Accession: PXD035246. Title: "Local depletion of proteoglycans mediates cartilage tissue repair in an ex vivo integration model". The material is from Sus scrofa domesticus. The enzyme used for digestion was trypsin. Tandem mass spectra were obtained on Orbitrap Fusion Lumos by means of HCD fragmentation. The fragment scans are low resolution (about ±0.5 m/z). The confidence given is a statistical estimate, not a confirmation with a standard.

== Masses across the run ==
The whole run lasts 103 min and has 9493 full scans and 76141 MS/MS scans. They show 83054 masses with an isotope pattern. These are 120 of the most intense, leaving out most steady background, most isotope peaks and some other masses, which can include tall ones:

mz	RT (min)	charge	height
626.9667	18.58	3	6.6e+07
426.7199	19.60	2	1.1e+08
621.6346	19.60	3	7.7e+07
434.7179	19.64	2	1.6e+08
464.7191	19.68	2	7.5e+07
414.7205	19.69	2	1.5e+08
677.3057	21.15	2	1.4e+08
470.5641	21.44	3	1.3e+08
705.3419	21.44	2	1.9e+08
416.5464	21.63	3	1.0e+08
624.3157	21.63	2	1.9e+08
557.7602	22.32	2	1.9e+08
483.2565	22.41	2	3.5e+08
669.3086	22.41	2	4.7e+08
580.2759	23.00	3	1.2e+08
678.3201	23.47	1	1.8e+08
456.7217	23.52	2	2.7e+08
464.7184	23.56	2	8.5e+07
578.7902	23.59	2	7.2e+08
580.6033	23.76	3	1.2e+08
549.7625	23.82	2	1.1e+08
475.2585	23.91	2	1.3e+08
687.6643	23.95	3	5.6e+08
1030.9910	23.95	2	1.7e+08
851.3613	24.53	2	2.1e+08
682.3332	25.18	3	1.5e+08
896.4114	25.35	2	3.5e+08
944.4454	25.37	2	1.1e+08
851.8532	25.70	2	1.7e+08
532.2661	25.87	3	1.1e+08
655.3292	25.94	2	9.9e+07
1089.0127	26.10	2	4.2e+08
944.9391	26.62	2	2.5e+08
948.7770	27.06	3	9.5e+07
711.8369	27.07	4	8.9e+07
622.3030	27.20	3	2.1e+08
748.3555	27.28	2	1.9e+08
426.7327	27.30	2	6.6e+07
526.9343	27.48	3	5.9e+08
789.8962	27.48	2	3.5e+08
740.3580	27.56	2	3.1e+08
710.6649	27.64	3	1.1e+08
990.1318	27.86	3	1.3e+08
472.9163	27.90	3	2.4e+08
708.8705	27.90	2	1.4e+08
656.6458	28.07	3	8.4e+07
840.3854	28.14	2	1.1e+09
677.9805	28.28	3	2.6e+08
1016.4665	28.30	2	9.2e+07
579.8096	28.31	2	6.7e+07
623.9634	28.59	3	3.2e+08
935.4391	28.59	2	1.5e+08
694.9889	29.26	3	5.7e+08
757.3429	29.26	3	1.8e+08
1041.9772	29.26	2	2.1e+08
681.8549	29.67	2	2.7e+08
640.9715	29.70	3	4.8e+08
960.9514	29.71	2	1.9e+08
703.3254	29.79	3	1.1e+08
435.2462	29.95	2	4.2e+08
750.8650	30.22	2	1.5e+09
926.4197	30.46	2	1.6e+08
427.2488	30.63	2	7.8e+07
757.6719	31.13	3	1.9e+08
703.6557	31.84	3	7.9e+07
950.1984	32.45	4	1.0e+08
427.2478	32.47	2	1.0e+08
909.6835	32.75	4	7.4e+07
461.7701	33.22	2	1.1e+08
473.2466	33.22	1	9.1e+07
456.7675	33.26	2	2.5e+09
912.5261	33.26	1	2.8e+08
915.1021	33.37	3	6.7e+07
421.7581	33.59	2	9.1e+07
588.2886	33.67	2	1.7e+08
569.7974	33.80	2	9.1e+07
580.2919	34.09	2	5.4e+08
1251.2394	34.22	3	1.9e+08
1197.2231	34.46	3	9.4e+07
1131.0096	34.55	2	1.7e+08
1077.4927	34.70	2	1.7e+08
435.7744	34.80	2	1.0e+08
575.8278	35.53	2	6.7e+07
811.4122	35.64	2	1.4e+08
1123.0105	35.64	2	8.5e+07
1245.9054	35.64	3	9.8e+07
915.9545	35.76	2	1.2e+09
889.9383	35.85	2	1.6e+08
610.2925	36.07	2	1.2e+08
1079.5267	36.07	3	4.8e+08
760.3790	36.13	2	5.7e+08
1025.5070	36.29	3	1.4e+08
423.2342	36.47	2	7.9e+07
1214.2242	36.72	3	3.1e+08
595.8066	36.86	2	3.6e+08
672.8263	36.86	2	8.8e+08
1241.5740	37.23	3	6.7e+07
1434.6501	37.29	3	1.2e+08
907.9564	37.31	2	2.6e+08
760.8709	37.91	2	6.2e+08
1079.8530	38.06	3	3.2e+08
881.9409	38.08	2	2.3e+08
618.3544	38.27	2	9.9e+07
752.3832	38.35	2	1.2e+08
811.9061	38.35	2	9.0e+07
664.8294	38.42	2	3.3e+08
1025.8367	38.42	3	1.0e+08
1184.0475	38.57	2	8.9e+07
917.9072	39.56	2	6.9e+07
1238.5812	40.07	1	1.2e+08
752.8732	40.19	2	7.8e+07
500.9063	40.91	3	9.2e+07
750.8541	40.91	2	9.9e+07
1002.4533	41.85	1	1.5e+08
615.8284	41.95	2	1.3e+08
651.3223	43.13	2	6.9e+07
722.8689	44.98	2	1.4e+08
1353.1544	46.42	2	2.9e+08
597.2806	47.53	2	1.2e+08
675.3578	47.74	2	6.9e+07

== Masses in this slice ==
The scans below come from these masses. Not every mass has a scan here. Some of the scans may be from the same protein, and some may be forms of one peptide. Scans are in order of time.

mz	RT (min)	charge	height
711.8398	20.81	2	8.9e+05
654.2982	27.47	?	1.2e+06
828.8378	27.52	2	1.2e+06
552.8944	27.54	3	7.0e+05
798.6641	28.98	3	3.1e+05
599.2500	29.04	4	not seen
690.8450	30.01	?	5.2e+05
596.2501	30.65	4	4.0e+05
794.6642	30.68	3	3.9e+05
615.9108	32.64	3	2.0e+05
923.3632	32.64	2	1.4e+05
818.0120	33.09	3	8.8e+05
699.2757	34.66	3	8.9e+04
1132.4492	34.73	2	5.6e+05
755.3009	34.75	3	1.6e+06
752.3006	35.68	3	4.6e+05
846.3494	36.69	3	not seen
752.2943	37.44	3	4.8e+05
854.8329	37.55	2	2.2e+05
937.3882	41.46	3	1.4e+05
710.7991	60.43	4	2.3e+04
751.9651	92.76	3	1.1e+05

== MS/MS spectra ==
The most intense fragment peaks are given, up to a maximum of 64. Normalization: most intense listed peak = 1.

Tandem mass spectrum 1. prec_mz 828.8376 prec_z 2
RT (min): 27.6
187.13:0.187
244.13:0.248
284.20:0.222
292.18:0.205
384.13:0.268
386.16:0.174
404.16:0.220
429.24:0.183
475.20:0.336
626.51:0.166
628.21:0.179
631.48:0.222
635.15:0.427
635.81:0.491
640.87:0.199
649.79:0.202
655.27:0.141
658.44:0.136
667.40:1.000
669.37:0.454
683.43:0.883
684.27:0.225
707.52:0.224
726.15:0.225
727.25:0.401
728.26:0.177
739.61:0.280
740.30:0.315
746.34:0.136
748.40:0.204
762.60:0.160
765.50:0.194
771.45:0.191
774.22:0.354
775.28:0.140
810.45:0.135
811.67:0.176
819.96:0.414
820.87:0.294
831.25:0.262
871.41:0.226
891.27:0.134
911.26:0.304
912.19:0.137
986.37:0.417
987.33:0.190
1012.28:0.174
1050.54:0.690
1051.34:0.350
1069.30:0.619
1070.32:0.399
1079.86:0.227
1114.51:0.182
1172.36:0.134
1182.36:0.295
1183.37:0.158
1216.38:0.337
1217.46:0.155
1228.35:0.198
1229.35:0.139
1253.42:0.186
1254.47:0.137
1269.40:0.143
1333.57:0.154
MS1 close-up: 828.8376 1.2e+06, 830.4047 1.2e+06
Potential peptides:
- DQC(+57.02)ALGTHGC(+57.02)QHIC(+57.02) (confident)
Peak annotations: 244.13 [b2], 292.18 [y2], 386.16 [b3-H2O], 404.16 [b3], 429.24 [y3], 475.20 [b4], 628.21 [b6-NH3], 683.43 [b12^2+], 707.52 [y12^2+], 746.34 [b7], 771.45 [y13^2+], 774.22 [y6], 775.28 [y6 M+1], 819.96 [precursor-H2O^2+], 911.26 [y7], 912.19 [y7 M+1], 1012.28 [y8], 1069.30 [y9], 1070.32 [y9 M+1], 1182.36 [y10], 1183.37 [y10 M+1], 1228.35 [b11], 1229.35 [b11 M+1], 1253.42 [y11], 1254.47 [y11 M+1]

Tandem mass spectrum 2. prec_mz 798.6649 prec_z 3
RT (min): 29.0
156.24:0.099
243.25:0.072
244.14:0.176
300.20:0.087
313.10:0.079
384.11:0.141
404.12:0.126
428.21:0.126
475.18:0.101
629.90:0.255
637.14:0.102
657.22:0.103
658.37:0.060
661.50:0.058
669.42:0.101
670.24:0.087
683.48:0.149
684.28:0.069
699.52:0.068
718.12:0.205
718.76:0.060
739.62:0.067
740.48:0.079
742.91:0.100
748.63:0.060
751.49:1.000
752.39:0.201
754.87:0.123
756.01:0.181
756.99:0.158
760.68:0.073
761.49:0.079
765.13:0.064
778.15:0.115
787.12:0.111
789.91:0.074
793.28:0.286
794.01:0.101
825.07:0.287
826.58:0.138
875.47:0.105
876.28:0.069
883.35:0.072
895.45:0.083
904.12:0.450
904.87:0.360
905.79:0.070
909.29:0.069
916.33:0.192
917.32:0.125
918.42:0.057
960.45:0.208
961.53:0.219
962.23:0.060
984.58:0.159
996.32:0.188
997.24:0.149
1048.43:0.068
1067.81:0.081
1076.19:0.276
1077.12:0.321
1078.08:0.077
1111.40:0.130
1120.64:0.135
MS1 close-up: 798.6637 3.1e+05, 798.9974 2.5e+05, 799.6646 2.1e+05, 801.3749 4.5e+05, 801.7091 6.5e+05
Compared with scan 1, the neutral mass is about 737.31 Da heavier. The peaks in common include that scan's b2, b3, b4 and b12^2+. Moved by the same mass, divided by the ion's charge: that scan's y12^2+ to 1076.19 (y20^2+ here).
Potential peptides:
- DQC(+57.02)ALGTHGC(+57.02)QHIC(+57.02)VNDGAGSH (confident)
Peak annotations: 156.24 [y1], 243.25 [y2], 244.14 [b2], 300.20 [y3], 404.12 [b3], 428.21 [y5], 475.18 [b4], 657.22 [y7], 683.48 [b12^2+], 718.76 [y13-H2O^2+], 825.07 [y15^2+], 875.47 [y16^2+], 883.35 [b8], 904.12 [y17^2+], 916.33 [y9], 917.32 [y9 M+1], 960.45 [y18^2+], 996.32 [y19^2+], 1076.19 [y20^2+]

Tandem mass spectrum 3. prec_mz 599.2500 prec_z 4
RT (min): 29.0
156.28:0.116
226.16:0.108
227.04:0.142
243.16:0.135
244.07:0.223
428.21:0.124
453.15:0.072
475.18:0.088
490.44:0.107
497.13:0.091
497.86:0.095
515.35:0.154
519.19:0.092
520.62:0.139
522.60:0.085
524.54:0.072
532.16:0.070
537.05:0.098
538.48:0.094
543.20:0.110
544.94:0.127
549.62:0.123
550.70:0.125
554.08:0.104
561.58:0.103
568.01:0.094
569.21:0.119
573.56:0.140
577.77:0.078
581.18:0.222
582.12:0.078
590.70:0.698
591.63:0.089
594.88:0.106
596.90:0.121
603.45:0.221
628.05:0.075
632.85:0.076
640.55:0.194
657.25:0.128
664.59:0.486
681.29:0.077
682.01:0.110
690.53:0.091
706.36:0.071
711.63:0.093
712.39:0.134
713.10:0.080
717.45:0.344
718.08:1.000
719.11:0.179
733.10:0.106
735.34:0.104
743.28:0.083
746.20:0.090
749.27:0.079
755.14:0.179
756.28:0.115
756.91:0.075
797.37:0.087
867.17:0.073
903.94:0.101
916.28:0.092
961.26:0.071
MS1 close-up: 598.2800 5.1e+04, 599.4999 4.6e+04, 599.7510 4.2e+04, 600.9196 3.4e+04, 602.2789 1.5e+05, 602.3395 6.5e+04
Same neutral mass as scan 2, in a different charge state and at about the same time. Shared peaks include scan 2's b2, b4, y2, y5, y7, y9 and y17^2+.
Potential peptides:
- DQC(+57.02)ALGTHGC(+57.02)QHIC(+57.02)VNDGAGSH (confident)
Peak annotations: 227.04 [b2-NH3], 243.16 [y2], 244.07 [b2], 428.21 [y5], 475.18 [b4], 515.35 [y10^2+], 543.20 [y6], 550.70 [b10^2+], 594.88 [precursor-H2O^4+], 657.25 [y7], 664.59 [y19^3+], 718.08 [b20^3+ or y20^3+], 903.94 [y17^2+], 916.28 [y9]

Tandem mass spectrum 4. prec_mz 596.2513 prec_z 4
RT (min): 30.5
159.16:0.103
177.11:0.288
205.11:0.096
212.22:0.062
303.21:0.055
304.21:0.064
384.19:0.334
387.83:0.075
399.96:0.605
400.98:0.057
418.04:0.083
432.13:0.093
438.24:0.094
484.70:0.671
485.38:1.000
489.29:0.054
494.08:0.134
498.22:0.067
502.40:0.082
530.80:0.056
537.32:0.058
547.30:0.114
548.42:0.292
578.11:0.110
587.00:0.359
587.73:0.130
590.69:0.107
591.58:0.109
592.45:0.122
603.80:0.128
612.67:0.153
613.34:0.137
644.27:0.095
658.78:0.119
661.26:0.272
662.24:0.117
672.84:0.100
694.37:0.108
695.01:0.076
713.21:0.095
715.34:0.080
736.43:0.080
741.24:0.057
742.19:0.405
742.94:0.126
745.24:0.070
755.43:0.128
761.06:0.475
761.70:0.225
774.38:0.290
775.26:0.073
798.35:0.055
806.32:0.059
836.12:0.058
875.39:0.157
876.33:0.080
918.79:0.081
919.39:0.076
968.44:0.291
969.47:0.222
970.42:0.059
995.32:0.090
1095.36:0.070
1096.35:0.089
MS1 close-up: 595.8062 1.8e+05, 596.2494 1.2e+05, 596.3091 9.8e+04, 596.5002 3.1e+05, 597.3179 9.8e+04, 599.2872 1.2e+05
Potential peptides:
- TGSYHC(+57.02)EC(+57.02)YEGYTLNEDRK (confident)
Peak annotations: 159.16 [b2], 303.21 [y2], 387.83 [y6^2+], 418.04 [y3 or b7^2+], 438.24 [y7^2+], 498.22 [b8^2+], 547.30 [y4], 548.42 [y9^2+], 603.80 [y10-H2O^2+], 612.67 [y10^2+], 644.27 [b10^2+ or y5-NH3], 658.78 [y15^3+], 661.26 [y5], 662.24 [y5 M+1], 672.84 [b11^2+], 694.37 [y11^2+], 713.21 [y16^3+], 742.19 [y17^3+], 745.24 [b12-H2O^2+], 761.06 [y18^3+], 774.38 [y6 or y12^2+], 875.39 [y7], 876.33 [y7 M+1], 918.79 [y14^2+ or b15^2+], 995.32 [b8], 1095.36 [y9]

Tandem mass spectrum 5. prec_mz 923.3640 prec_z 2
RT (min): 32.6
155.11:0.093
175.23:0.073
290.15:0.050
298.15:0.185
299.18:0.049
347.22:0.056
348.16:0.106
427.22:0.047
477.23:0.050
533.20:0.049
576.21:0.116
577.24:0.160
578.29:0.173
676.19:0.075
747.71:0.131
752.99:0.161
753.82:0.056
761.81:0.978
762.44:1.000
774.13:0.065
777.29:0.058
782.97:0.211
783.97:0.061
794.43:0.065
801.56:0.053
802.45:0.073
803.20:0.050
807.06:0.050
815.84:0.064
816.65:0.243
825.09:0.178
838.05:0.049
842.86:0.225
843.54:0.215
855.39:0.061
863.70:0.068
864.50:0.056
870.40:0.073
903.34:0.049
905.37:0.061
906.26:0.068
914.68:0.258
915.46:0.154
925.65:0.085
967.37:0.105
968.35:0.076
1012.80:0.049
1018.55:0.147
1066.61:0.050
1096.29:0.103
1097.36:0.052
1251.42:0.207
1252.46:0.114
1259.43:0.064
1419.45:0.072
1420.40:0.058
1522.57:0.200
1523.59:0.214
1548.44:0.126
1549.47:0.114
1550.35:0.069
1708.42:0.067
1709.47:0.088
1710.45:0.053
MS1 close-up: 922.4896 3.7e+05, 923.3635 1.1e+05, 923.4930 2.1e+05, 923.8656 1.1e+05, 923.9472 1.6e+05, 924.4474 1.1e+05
Potential peptides:
- HC(+57.02)EC(+57.02)YEGYTLNEDR (probable)
Peak annotations: 175.23 [y1], 290.15 [y2], 298.15 [b2], 427.22 [b3], 533.20 [y4], 967.37 [y8], 968.35 [y8 M+1], 1096.29 [y9], 1097.36 [y9 M+1], 1259.43 [y10], 1419.45 [y11], 1420.40 [y11 M+1], 1548.44 [y12], 1549.47 [y12 M+1], 1708.42 [y13], 1709.47 [y13 M+1]

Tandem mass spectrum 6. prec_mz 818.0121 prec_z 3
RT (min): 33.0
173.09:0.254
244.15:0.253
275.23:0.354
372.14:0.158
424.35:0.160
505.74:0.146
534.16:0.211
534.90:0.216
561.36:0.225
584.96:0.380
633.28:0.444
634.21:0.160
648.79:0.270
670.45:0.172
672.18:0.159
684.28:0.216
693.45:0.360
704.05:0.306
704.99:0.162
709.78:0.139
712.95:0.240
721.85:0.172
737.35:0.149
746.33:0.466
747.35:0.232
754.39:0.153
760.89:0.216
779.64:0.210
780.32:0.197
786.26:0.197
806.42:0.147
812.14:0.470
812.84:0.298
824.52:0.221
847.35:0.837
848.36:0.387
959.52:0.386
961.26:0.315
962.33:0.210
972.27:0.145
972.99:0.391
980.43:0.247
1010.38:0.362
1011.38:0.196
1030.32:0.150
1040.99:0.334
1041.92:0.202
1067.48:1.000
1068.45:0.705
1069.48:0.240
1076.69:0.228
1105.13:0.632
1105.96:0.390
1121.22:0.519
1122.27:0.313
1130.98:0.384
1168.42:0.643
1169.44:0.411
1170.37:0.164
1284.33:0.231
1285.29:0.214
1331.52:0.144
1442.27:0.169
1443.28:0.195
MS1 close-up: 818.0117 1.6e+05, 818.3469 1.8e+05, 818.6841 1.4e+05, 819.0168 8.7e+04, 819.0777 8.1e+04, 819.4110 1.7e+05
Potential peptides:
- DGAGAYHC(+57.02)EC(+57.02)YTGYTLNEDKK (confident)
Peak annotations: 173.09 [b2], 244.15 [b3], 275.23 [y2], 372.14 [b5 or y3-H2O], 424.35 [y7^2+], 505.74 [y8^2+], 534.16 [y9^2+], 561.36 [b10^2+], 584.96 [y10^2+], 633.28 [y5], 634.21 [y5 M+1], 672.18 [b7], 684.28 [b12-H2O^2+], 693.45 [b12^2+], 721.85 [b13^2+], 737.35 [y12-H2O^2+ or y18^3+], 746.33 [y6], 747.35 [y6 M+1], 760.89 [y19^3+], 779.64 [y20^3+], 812.14 [precursor-H2O^3+], 847.35 [y7], 848.36 [y7 M+1], 959.52 [y15^2+], 961.26 [b9], 962.33 [b9 M+1], 1010.38 [y8], 1011.38 [y8 M+1], 1040.99 [y16^2+], 1067.48 [y9], 1068.45 [y9 M+1], 1076.69 [y17^2+], 1105.13 [y18^2+], 1121.22 [b10], 1122.27 [b10 M+1], 1168.42 [y10], 1169.44 [y10 M+1], 1284.33 [b11], 1285.29 [b11 M+1], 1331.52 [y11]

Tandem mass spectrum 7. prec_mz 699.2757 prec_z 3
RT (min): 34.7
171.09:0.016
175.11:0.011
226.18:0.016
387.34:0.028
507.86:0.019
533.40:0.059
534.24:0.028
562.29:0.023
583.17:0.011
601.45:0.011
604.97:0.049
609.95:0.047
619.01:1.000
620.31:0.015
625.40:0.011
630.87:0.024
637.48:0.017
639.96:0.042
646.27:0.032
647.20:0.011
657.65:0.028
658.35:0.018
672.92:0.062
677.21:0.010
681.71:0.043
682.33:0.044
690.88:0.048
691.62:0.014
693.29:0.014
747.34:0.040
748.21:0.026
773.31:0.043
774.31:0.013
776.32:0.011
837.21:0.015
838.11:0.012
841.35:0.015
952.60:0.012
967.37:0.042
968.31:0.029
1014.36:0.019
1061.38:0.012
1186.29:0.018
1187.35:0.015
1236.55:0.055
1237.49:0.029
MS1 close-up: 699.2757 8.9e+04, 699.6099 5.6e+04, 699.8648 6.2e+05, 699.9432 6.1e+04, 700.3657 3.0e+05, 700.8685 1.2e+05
Against scan 5, the neutral mass is about 250.09 Da heavier. Recurring here: scan 5's y4 and y8. Shifted by that mass: scan 5's b3 to 677.21 (b5 here).
Potential peptides:
- SYHC(+57.02)EC(+57.02)YEGYTLNEDR (probable)
Peak annotations: 533.40 [y4], 534.24 [y4 M+1], 646.27 [y5], 647.20 [y5 M+1], 677.21 [b5], 747.34 [y6], 773.31 [b12-H2O^2+], 967.37 [y8], 968.31 [y8 M+1]

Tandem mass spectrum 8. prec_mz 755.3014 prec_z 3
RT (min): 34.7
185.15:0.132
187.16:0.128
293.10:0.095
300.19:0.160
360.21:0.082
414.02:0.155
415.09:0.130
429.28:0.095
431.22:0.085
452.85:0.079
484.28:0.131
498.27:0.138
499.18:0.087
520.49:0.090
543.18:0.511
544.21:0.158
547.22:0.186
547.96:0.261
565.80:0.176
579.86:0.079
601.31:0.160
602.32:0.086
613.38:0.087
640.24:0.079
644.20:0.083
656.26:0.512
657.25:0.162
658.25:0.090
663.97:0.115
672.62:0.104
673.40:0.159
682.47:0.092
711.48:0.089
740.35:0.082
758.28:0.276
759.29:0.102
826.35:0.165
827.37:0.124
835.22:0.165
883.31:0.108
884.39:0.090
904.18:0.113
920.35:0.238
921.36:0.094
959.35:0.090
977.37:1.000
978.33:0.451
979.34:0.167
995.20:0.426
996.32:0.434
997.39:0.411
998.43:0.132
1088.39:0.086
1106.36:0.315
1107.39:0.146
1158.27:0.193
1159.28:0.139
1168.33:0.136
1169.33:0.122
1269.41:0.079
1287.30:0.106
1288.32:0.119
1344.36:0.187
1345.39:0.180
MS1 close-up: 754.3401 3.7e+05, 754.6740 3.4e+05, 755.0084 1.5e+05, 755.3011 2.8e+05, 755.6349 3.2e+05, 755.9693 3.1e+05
Compared with scan 4, this peptide measures about 118.09 Da lighter. The peaks in common include scan 4's b8, b8^2+ and b11^2+. Moved by the same mass: that scan's y2 to 185.15 (y1 here), y5 to 543.18 (y4 here), y9 to 977.37 (y8 here).
Potential peptides:
- TGSYHC(+57.02)EC(+57.02)YEGYTLNEDR(+10.01) (confident)
Peak annotations: 185.15 [y1], 300.19 [y2], 498.27 [b8^2+], 543.18 [y4], 544.21 [y4 M+1], 579.86 [b9^2+], 644.20 [b10^2+], 656.26 [y5], 657.25 [y5 M+1], 672.62 [b11^2+], 835.22 [b7], 920.35 [y7], 921.36 [y7 M+1], 959.35 [y8-H2O], 977.37 [y8], 978.33 [y8 M+1], 995.20 [b8], 1088.39 [y9-H2O], 1106.36 [y9], 1107.39 [y9 M+1], 1158.27 [b9], 1159.28 [b9 M+1], 1287.30 [b10], 1344.36 [b11], 1345.39 [b11 M+1]

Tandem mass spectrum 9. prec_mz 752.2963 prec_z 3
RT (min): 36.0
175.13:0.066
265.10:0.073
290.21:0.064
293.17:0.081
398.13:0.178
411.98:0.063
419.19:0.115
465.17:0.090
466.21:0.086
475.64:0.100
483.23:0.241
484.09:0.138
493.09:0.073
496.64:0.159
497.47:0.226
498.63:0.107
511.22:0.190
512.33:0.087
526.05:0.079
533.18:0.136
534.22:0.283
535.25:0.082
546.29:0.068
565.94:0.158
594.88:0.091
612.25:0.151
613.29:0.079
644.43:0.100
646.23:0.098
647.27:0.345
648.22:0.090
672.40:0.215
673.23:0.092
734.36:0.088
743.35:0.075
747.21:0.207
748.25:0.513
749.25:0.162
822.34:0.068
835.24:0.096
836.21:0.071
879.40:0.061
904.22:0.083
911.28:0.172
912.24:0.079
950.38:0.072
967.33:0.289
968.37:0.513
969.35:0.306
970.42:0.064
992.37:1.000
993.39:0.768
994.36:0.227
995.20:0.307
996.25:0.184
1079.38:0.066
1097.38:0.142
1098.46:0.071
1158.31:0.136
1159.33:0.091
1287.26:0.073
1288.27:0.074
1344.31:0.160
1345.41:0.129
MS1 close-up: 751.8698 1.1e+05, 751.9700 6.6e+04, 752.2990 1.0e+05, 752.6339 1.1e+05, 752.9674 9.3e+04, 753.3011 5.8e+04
Compared with scan 8, this peptide measures about 9.02 Da lighter. Recurring here: that scan's b7, b8, b9, b10, b10^2+ and b11. Shifted by that mass: scan 8's y4 to 534.22, y5 to 647.27, y7 to 911.28, y8 to 968.37, y9 to 1097.38.
Potential peptides:
- TGSYHC(+57.02)EC(+57.02)YEGYTLN(+0.98)EDR (probable)
Peak annotations: 175.13 [y1], 290.21 [y2], 419.19 [y3], 534.22 [y4], 535.25 [y4 M+1], 546.29 [b5], 644.43 [b10^2+], 647.27 [y5], 648.22 [y5 M+1], 748.25 [y6], 749.25 [y6 M+1], 835.24 [b7], 911.28 [y7], 912.24 [y7 M+1], 950.38 [y8-H2O], 968.37 [y8], 969.35 [y8 M+1], 995.20 [b8], 996.25 [b8 M+1], 1079.38 [y9-H2O], 1097.38 [y9], 1098.46 [y9 M+1], 1158.31 [b9], 1159.33 [b9 M+1], 1287.26 [b10], 1288.27 [b10 M+1], 1344.31 [b11], 1345.41 [b11 M+1]

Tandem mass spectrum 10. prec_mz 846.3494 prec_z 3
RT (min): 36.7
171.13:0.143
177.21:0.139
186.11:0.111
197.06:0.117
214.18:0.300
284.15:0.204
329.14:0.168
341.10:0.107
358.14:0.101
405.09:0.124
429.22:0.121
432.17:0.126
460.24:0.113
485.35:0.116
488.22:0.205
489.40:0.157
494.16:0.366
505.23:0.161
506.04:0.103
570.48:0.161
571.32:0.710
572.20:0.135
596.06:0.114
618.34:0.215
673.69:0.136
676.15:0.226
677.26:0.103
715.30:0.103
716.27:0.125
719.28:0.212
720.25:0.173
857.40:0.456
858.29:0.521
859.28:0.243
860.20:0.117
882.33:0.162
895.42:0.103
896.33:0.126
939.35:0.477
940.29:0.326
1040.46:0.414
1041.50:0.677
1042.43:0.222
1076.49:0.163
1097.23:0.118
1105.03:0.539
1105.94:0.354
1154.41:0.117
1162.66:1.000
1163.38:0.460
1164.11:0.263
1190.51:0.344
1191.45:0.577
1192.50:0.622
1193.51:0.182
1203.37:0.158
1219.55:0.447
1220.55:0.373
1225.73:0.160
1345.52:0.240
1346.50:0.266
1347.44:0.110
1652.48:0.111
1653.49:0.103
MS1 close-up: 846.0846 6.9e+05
Potential peptides:
- VNDGAGAYHC(+57.02)EC(+57.02)YTGYTLNEDK (confident)
Peak annotations: 186.11 [a2], 197.06 [b2-NH3], 214.18 [b2], 329.14 [b3], 358.14 [a4], 429.22 [a5], 488.22 [y4-NH3], 505.23 [y4], 618.34 [y5], 719.28 [y6], 857.40 [a9], 882.33 [y7], 895.42 [y14^2+], 939.35 [y8], 940.29 [y8 M+1], 1040.46 [y9], 1076.49 [y18^2+], 1105.03 [y19^2+], 1162.66 [y20^2+], 1203.37 [y10], 1219.55 [y21^2+], 1652.48 [y13], 1653.49 [y13 M+1]

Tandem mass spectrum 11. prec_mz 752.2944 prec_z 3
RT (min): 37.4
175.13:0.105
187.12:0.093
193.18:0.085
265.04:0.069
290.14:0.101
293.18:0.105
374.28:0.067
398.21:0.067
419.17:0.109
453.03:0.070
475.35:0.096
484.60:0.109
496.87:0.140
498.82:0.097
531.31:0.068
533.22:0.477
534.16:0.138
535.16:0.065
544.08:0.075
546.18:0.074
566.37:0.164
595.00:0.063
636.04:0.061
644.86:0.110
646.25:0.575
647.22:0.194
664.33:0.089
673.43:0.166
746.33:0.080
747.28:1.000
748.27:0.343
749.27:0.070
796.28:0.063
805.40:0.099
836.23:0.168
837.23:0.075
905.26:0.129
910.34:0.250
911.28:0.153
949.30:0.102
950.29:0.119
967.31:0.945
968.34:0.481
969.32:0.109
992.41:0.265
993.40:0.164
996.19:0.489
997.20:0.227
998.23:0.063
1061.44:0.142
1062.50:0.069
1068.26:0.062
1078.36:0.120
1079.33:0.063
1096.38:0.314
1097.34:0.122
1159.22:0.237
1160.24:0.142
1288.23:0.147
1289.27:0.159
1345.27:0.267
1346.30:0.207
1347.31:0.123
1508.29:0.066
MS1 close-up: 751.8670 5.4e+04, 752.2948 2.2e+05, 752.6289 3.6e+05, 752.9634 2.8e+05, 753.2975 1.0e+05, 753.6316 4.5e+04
Potential peptides: none found

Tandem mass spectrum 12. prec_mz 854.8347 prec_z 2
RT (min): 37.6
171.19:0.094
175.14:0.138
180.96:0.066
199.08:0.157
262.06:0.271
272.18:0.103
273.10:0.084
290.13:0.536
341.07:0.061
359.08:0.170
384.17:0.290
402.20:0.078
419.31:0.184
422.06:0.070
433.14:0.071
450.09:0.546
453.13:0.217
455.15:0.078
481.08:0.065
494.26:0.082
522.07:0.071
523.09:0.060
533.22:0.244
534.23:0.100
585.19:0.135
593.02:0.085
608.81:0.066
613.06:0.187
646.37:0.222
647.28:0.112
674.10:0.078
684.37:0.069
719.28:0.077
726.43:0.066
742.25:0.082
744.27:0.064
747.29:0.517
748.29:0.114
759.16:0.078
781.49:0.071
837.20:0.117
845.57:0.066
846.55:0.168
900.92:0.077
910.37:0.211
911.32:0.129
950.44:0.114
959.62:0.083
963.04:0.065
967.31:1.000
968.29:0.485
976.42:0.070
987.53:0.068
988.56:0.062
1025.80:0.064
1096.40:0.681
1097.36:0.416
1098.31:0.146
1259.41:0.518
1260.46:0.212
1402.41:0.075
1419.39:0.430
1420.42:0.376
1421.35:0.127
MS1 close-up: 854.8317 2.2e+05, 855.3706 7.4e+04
Against scan 5, this peptide measures about 137.06 Da lighter. The peaks in common include scan 5's y1, y2, y4, y8, y9 and y10.
Potential peptides:
- C(+57.02)EC(+57.02)YEGYTLNEDR (confident)
Peak annotations: 175.14 [y1], 262.06 [a2], 272.18 [b2-H2O or y2-H2O], 290.13 [y2], 402.20 [y3-NH3], 419.31 [y3], 422.06 [a3], 450.09 [b3], 533.22 [y4], 534.23 [y4 M+1], 585.19 [a4], 613.06 [b4], 646.37 [y5], 647.28 [y5 M+1], 742.25 [b5], 747.29 [y6], 748.29 [y6 M+1], 910.37 [y7], 911.32 [y7 M+1], 950.44 [y8-NH3], 967.31 [y8], 968.29 [y8 M+1], 1096.40 [y9], 1097.36 [y9 M+1], 1259.41 [y10], 1260.46 [y10 M+1], 1419.39 [y11 or b11]

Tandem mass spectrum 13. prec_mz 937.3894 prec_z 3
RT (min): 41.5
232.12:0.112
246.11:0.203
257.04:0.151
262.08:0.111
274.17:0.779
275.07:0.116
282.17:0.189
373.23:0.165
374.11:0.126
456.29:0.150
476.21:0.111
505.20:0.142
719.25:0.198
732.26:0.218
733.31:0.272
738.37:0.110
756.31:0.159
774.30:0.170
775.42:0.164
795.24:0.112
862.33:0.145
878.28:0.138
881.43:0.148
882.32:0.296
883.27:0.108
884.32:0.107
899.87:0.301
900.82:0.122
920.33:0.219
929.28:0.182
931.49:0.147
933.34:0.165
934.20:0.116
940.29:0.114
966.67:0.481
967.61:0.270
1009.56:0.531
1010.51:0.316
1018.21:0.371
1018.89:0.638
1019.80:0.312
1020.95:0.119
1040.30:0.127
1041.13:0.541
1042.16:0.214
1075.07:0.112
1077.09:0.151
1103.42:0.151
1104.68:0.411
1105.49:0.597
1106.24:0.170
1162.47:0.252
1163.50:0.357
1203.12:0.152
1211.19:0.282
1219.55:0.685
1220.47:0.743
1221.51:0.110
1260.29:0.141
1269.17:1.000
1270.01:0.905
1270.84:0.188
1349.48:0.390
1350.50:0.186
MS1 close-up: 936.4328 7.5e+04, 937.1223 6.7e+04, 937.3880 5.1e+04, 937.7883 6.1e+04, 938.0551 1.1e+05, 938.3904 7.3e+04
Relative to scan 10, the neutral mass is about 273.12 Da heavier. Recurring here: that scan's y4, y6, y7, y9, y19^2+, y20^2+ and y21^2+.
Potential peptides:
- IC(+57.02)VNDGAGAYHC(+57.02)EC(+57.02)YTGYTLNEDK (confident)
Peak annotations: 246.11 [a2], 262.08 [y2], 274.17 [b2], 373.23 [b3], 505.20 [y4], 719.25 [y6], 882.32 [y7], 883.27 [y7 M+1], 899.87 [y23^3+], 931.49 [precursor-H2O^3+], 1040.30 [y9], 1041.13 [y17^2+], 1104.68 [y19^2+], 1162.47 [y20^2+], 1219.55 [y21^2+], 1269.17 [y22^2+], 1349.48 [y23^2+]

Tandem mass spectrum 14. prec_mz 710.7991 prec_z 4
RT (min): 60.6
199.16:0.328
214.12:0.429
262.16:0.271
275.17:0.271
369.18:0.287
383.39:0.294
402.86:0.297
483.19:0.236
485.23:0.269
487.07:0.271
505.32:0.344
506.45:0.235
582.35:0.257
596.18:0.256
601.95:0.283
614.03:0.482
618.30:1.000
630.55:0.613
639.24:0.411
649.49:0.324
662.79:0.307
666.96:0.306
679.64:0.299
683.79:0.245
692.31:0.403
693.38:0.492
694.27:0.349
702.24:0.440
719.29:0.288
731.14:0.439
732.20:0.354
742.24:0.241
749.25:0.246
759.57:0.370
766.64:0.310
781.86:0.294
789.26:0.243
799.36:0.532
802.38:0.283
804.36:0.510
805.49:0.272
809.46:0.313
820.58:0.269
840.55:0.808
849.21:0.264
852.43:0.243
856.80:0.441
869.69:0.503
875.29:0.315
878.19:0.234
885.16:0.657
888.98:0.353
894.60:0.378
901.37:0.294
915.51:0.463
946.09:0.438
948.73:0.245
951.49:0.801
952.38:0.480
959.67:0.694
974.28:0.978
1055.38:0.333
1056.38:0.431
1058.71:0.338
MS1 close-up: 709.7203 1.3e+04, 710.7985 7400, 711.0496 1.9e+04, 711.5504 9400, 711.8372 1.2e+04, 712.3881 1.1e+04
Potential peptides:
- IC(+57.02)VNDGAGSHHC(+57.02)EC(+57.02)YEGYILNEDK (confident)
Peak annotations: 262.16 [y2], 487.07 [b4 or y4-H2O], 505.32 [y4], 618.30 [y5], 719.29 [b13^2+], 766.64 [y12^2+], 799.36 [b14^2+], 894.60 [y7], 915.51 [y14^2+], 951.49 [y8], 952.38 [y8 M+1], 974.28 [b17^2+], 1055.38 [b18^2+], 1056.38 [y17^2+]

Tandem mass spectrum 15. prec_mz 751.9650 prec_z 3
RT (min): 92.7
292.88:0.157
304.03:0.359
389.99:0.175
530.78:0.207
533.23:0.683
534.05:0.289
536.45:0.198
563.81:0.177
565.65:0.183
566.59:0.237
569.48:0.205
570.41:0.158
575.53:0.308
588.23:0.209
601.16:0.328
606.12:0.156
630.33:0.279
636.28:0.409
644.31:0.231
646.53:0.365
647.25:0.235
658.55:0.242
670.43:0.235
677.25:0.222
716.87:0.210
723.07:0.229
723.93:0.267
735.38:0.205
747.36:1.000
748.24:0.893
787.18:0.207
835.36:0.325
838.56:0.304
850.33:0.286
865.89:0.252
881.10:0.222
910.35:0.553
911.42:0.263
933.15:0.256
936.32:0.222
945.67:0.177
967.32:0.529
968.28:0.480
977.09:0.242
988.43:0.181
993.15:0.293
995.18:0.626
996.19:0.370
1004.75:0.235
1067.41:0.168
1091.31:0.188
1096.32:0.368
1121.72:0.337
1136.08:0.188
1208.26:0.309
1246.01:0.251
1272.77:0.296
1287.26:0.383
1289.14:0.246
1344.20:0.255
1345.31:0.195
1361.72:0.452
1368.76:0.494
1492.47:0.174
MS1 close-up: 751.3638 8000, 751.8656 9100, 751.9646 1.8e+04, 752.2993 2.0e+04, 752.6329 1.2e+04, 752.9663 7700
Relative to scan 9, this peptide measures about 0.99 Da lighter. The peaks in common include scan 9's b7, b8, b10, b10^2+ and b11.
Potential peptides:
- TGSYHC(+57.02)EC(+57.02)YEGYTLNEDR (confident)
Peak annotations: 533.23 [y4], 534.05 [y4 M+1], 630.33 [y10^2+], 644.31 [b10^2+], 646.53 [y5], 670.43 [y15^3+], 747.36 [y6], 835.36 [b7], 910.35 [y7], 911.42 [y7 M+1], 967.32 [y8], 995.18 [b8], 996.19 [b8 M+1], 1004.75 [y15^2+], 1096.32 [y9], 1287.26 [b10], 1344.20 [b11], 1345.31 [b11 M+1]

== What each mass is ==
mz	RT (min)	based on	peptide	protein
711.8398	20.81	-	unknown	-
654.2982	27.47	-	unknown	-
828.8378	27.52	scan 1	DQC(+57.02)ALGTHGC(+57.02)QHIC(+57.02)	Matrilin-3 (A0A8D1X8N0)
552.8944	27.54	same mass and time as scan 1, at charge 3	DQC(+57.02)ALGTHGC(+57.02)QHIC(+57.02)	Matrilin-3 (A0A8D1X8N0)
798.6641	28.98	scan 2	DQC(+57.02)ALGTHGC(+57.02)QHIC(+57.02)VNDGAGSH	Matrilin-3 (A0A8D1X8N0)
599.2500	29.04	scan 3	DQC(+57.02)ALGTHGC(+57.02)QHIC(+57.02)VNDGAGSH	Matrilin-3 (A0A8D1X8N0)
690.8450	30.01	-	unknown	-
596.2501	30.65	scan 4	TGSYHC(+57.02)EC(+57.02)YEGYTLNEDRK	Matrilin-3 (A0A8D1X8N0)
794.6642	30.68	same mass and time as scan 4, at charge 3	TGSYHC(+57.02)EC(+57.02)YEGYTLNEDRK	Matrilin-3 (A0A8D1X8N0)
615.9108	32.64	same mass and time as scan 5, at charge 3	HC(+57.02)EC(+57.02)YEGYTLNEDR	Matrilin-3 (A0A8D1X8N0)
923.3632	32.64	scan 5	HC(+57.02)EC(+57.02)YEGYTLNEDR	Matrilin-3 (A0A8D1X8N0)
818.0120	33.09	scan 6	DGAGAYHC(+57.02)EC(+57.02)YTGYTLNEDKK	Matrilin-3 (A0A8D1X8N0)
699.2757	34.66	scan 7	SYHC(+57.02)EC(+57.02)YEGYTLNEDR	Matrilin-3 (A0A8D1X8N0)
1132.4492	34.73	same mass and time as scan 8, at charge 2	TGSYHC(+57.02)EC(+57.02)YEGYTLNEDR(+10.01)	Matrilin-3 (A0A8D1X8N0)
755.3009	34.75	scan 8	TGSYHC(+57.02)EC(+57.02)YEGYTLNEDR(+10.01)	Matrilin-3 (A0A8D1X8N0)
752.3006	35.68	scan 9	TGSYHC(+57.02)EC(+57.02)YEGYTLN(+0.98)EDR	Matrilin-3 (A0A8D1X8N0)
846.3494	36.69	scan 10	VNDGAGAYHC(+57.02)EC(+57.02)YTGYTLNEDK	Matrilin-3 (A0A8D1X8N0)
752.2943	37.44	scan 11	unknown	-
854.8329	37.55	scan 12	C(+57.02)EC(+57.02)YEGYTLNEDR	Matrilin-3 (A0A8D1X8N0)
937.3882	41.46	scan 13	IC(+57.02)VNDGAGAYHC(+57.02)EC(+57.02)YTGYTLNEDK	Matrilin-3 (A0A8D1X8N0)
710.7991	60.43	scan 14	IC(+57.02)VNDGAGSHHC(+57.02)EC(+57.02)YEGYILNEDK	Matrilin-3 (A0A8D1X8N0)
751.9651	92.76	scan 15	TGSYHC(+57.02)EC(+57.02)YEGYTLNEDR	Matrilin-3 (A0A8D1X8N0)

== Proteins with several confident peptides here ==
- Scans 1, 2, 3, 4, 5, 6, 7, 8, 9, 10, 12, 13, 14 and 15: 11 peptides of Matrilin-3 (A0A8D1X8N0). These scans cover residues 354-372, 378-413 and 432-456 of its 512 residues.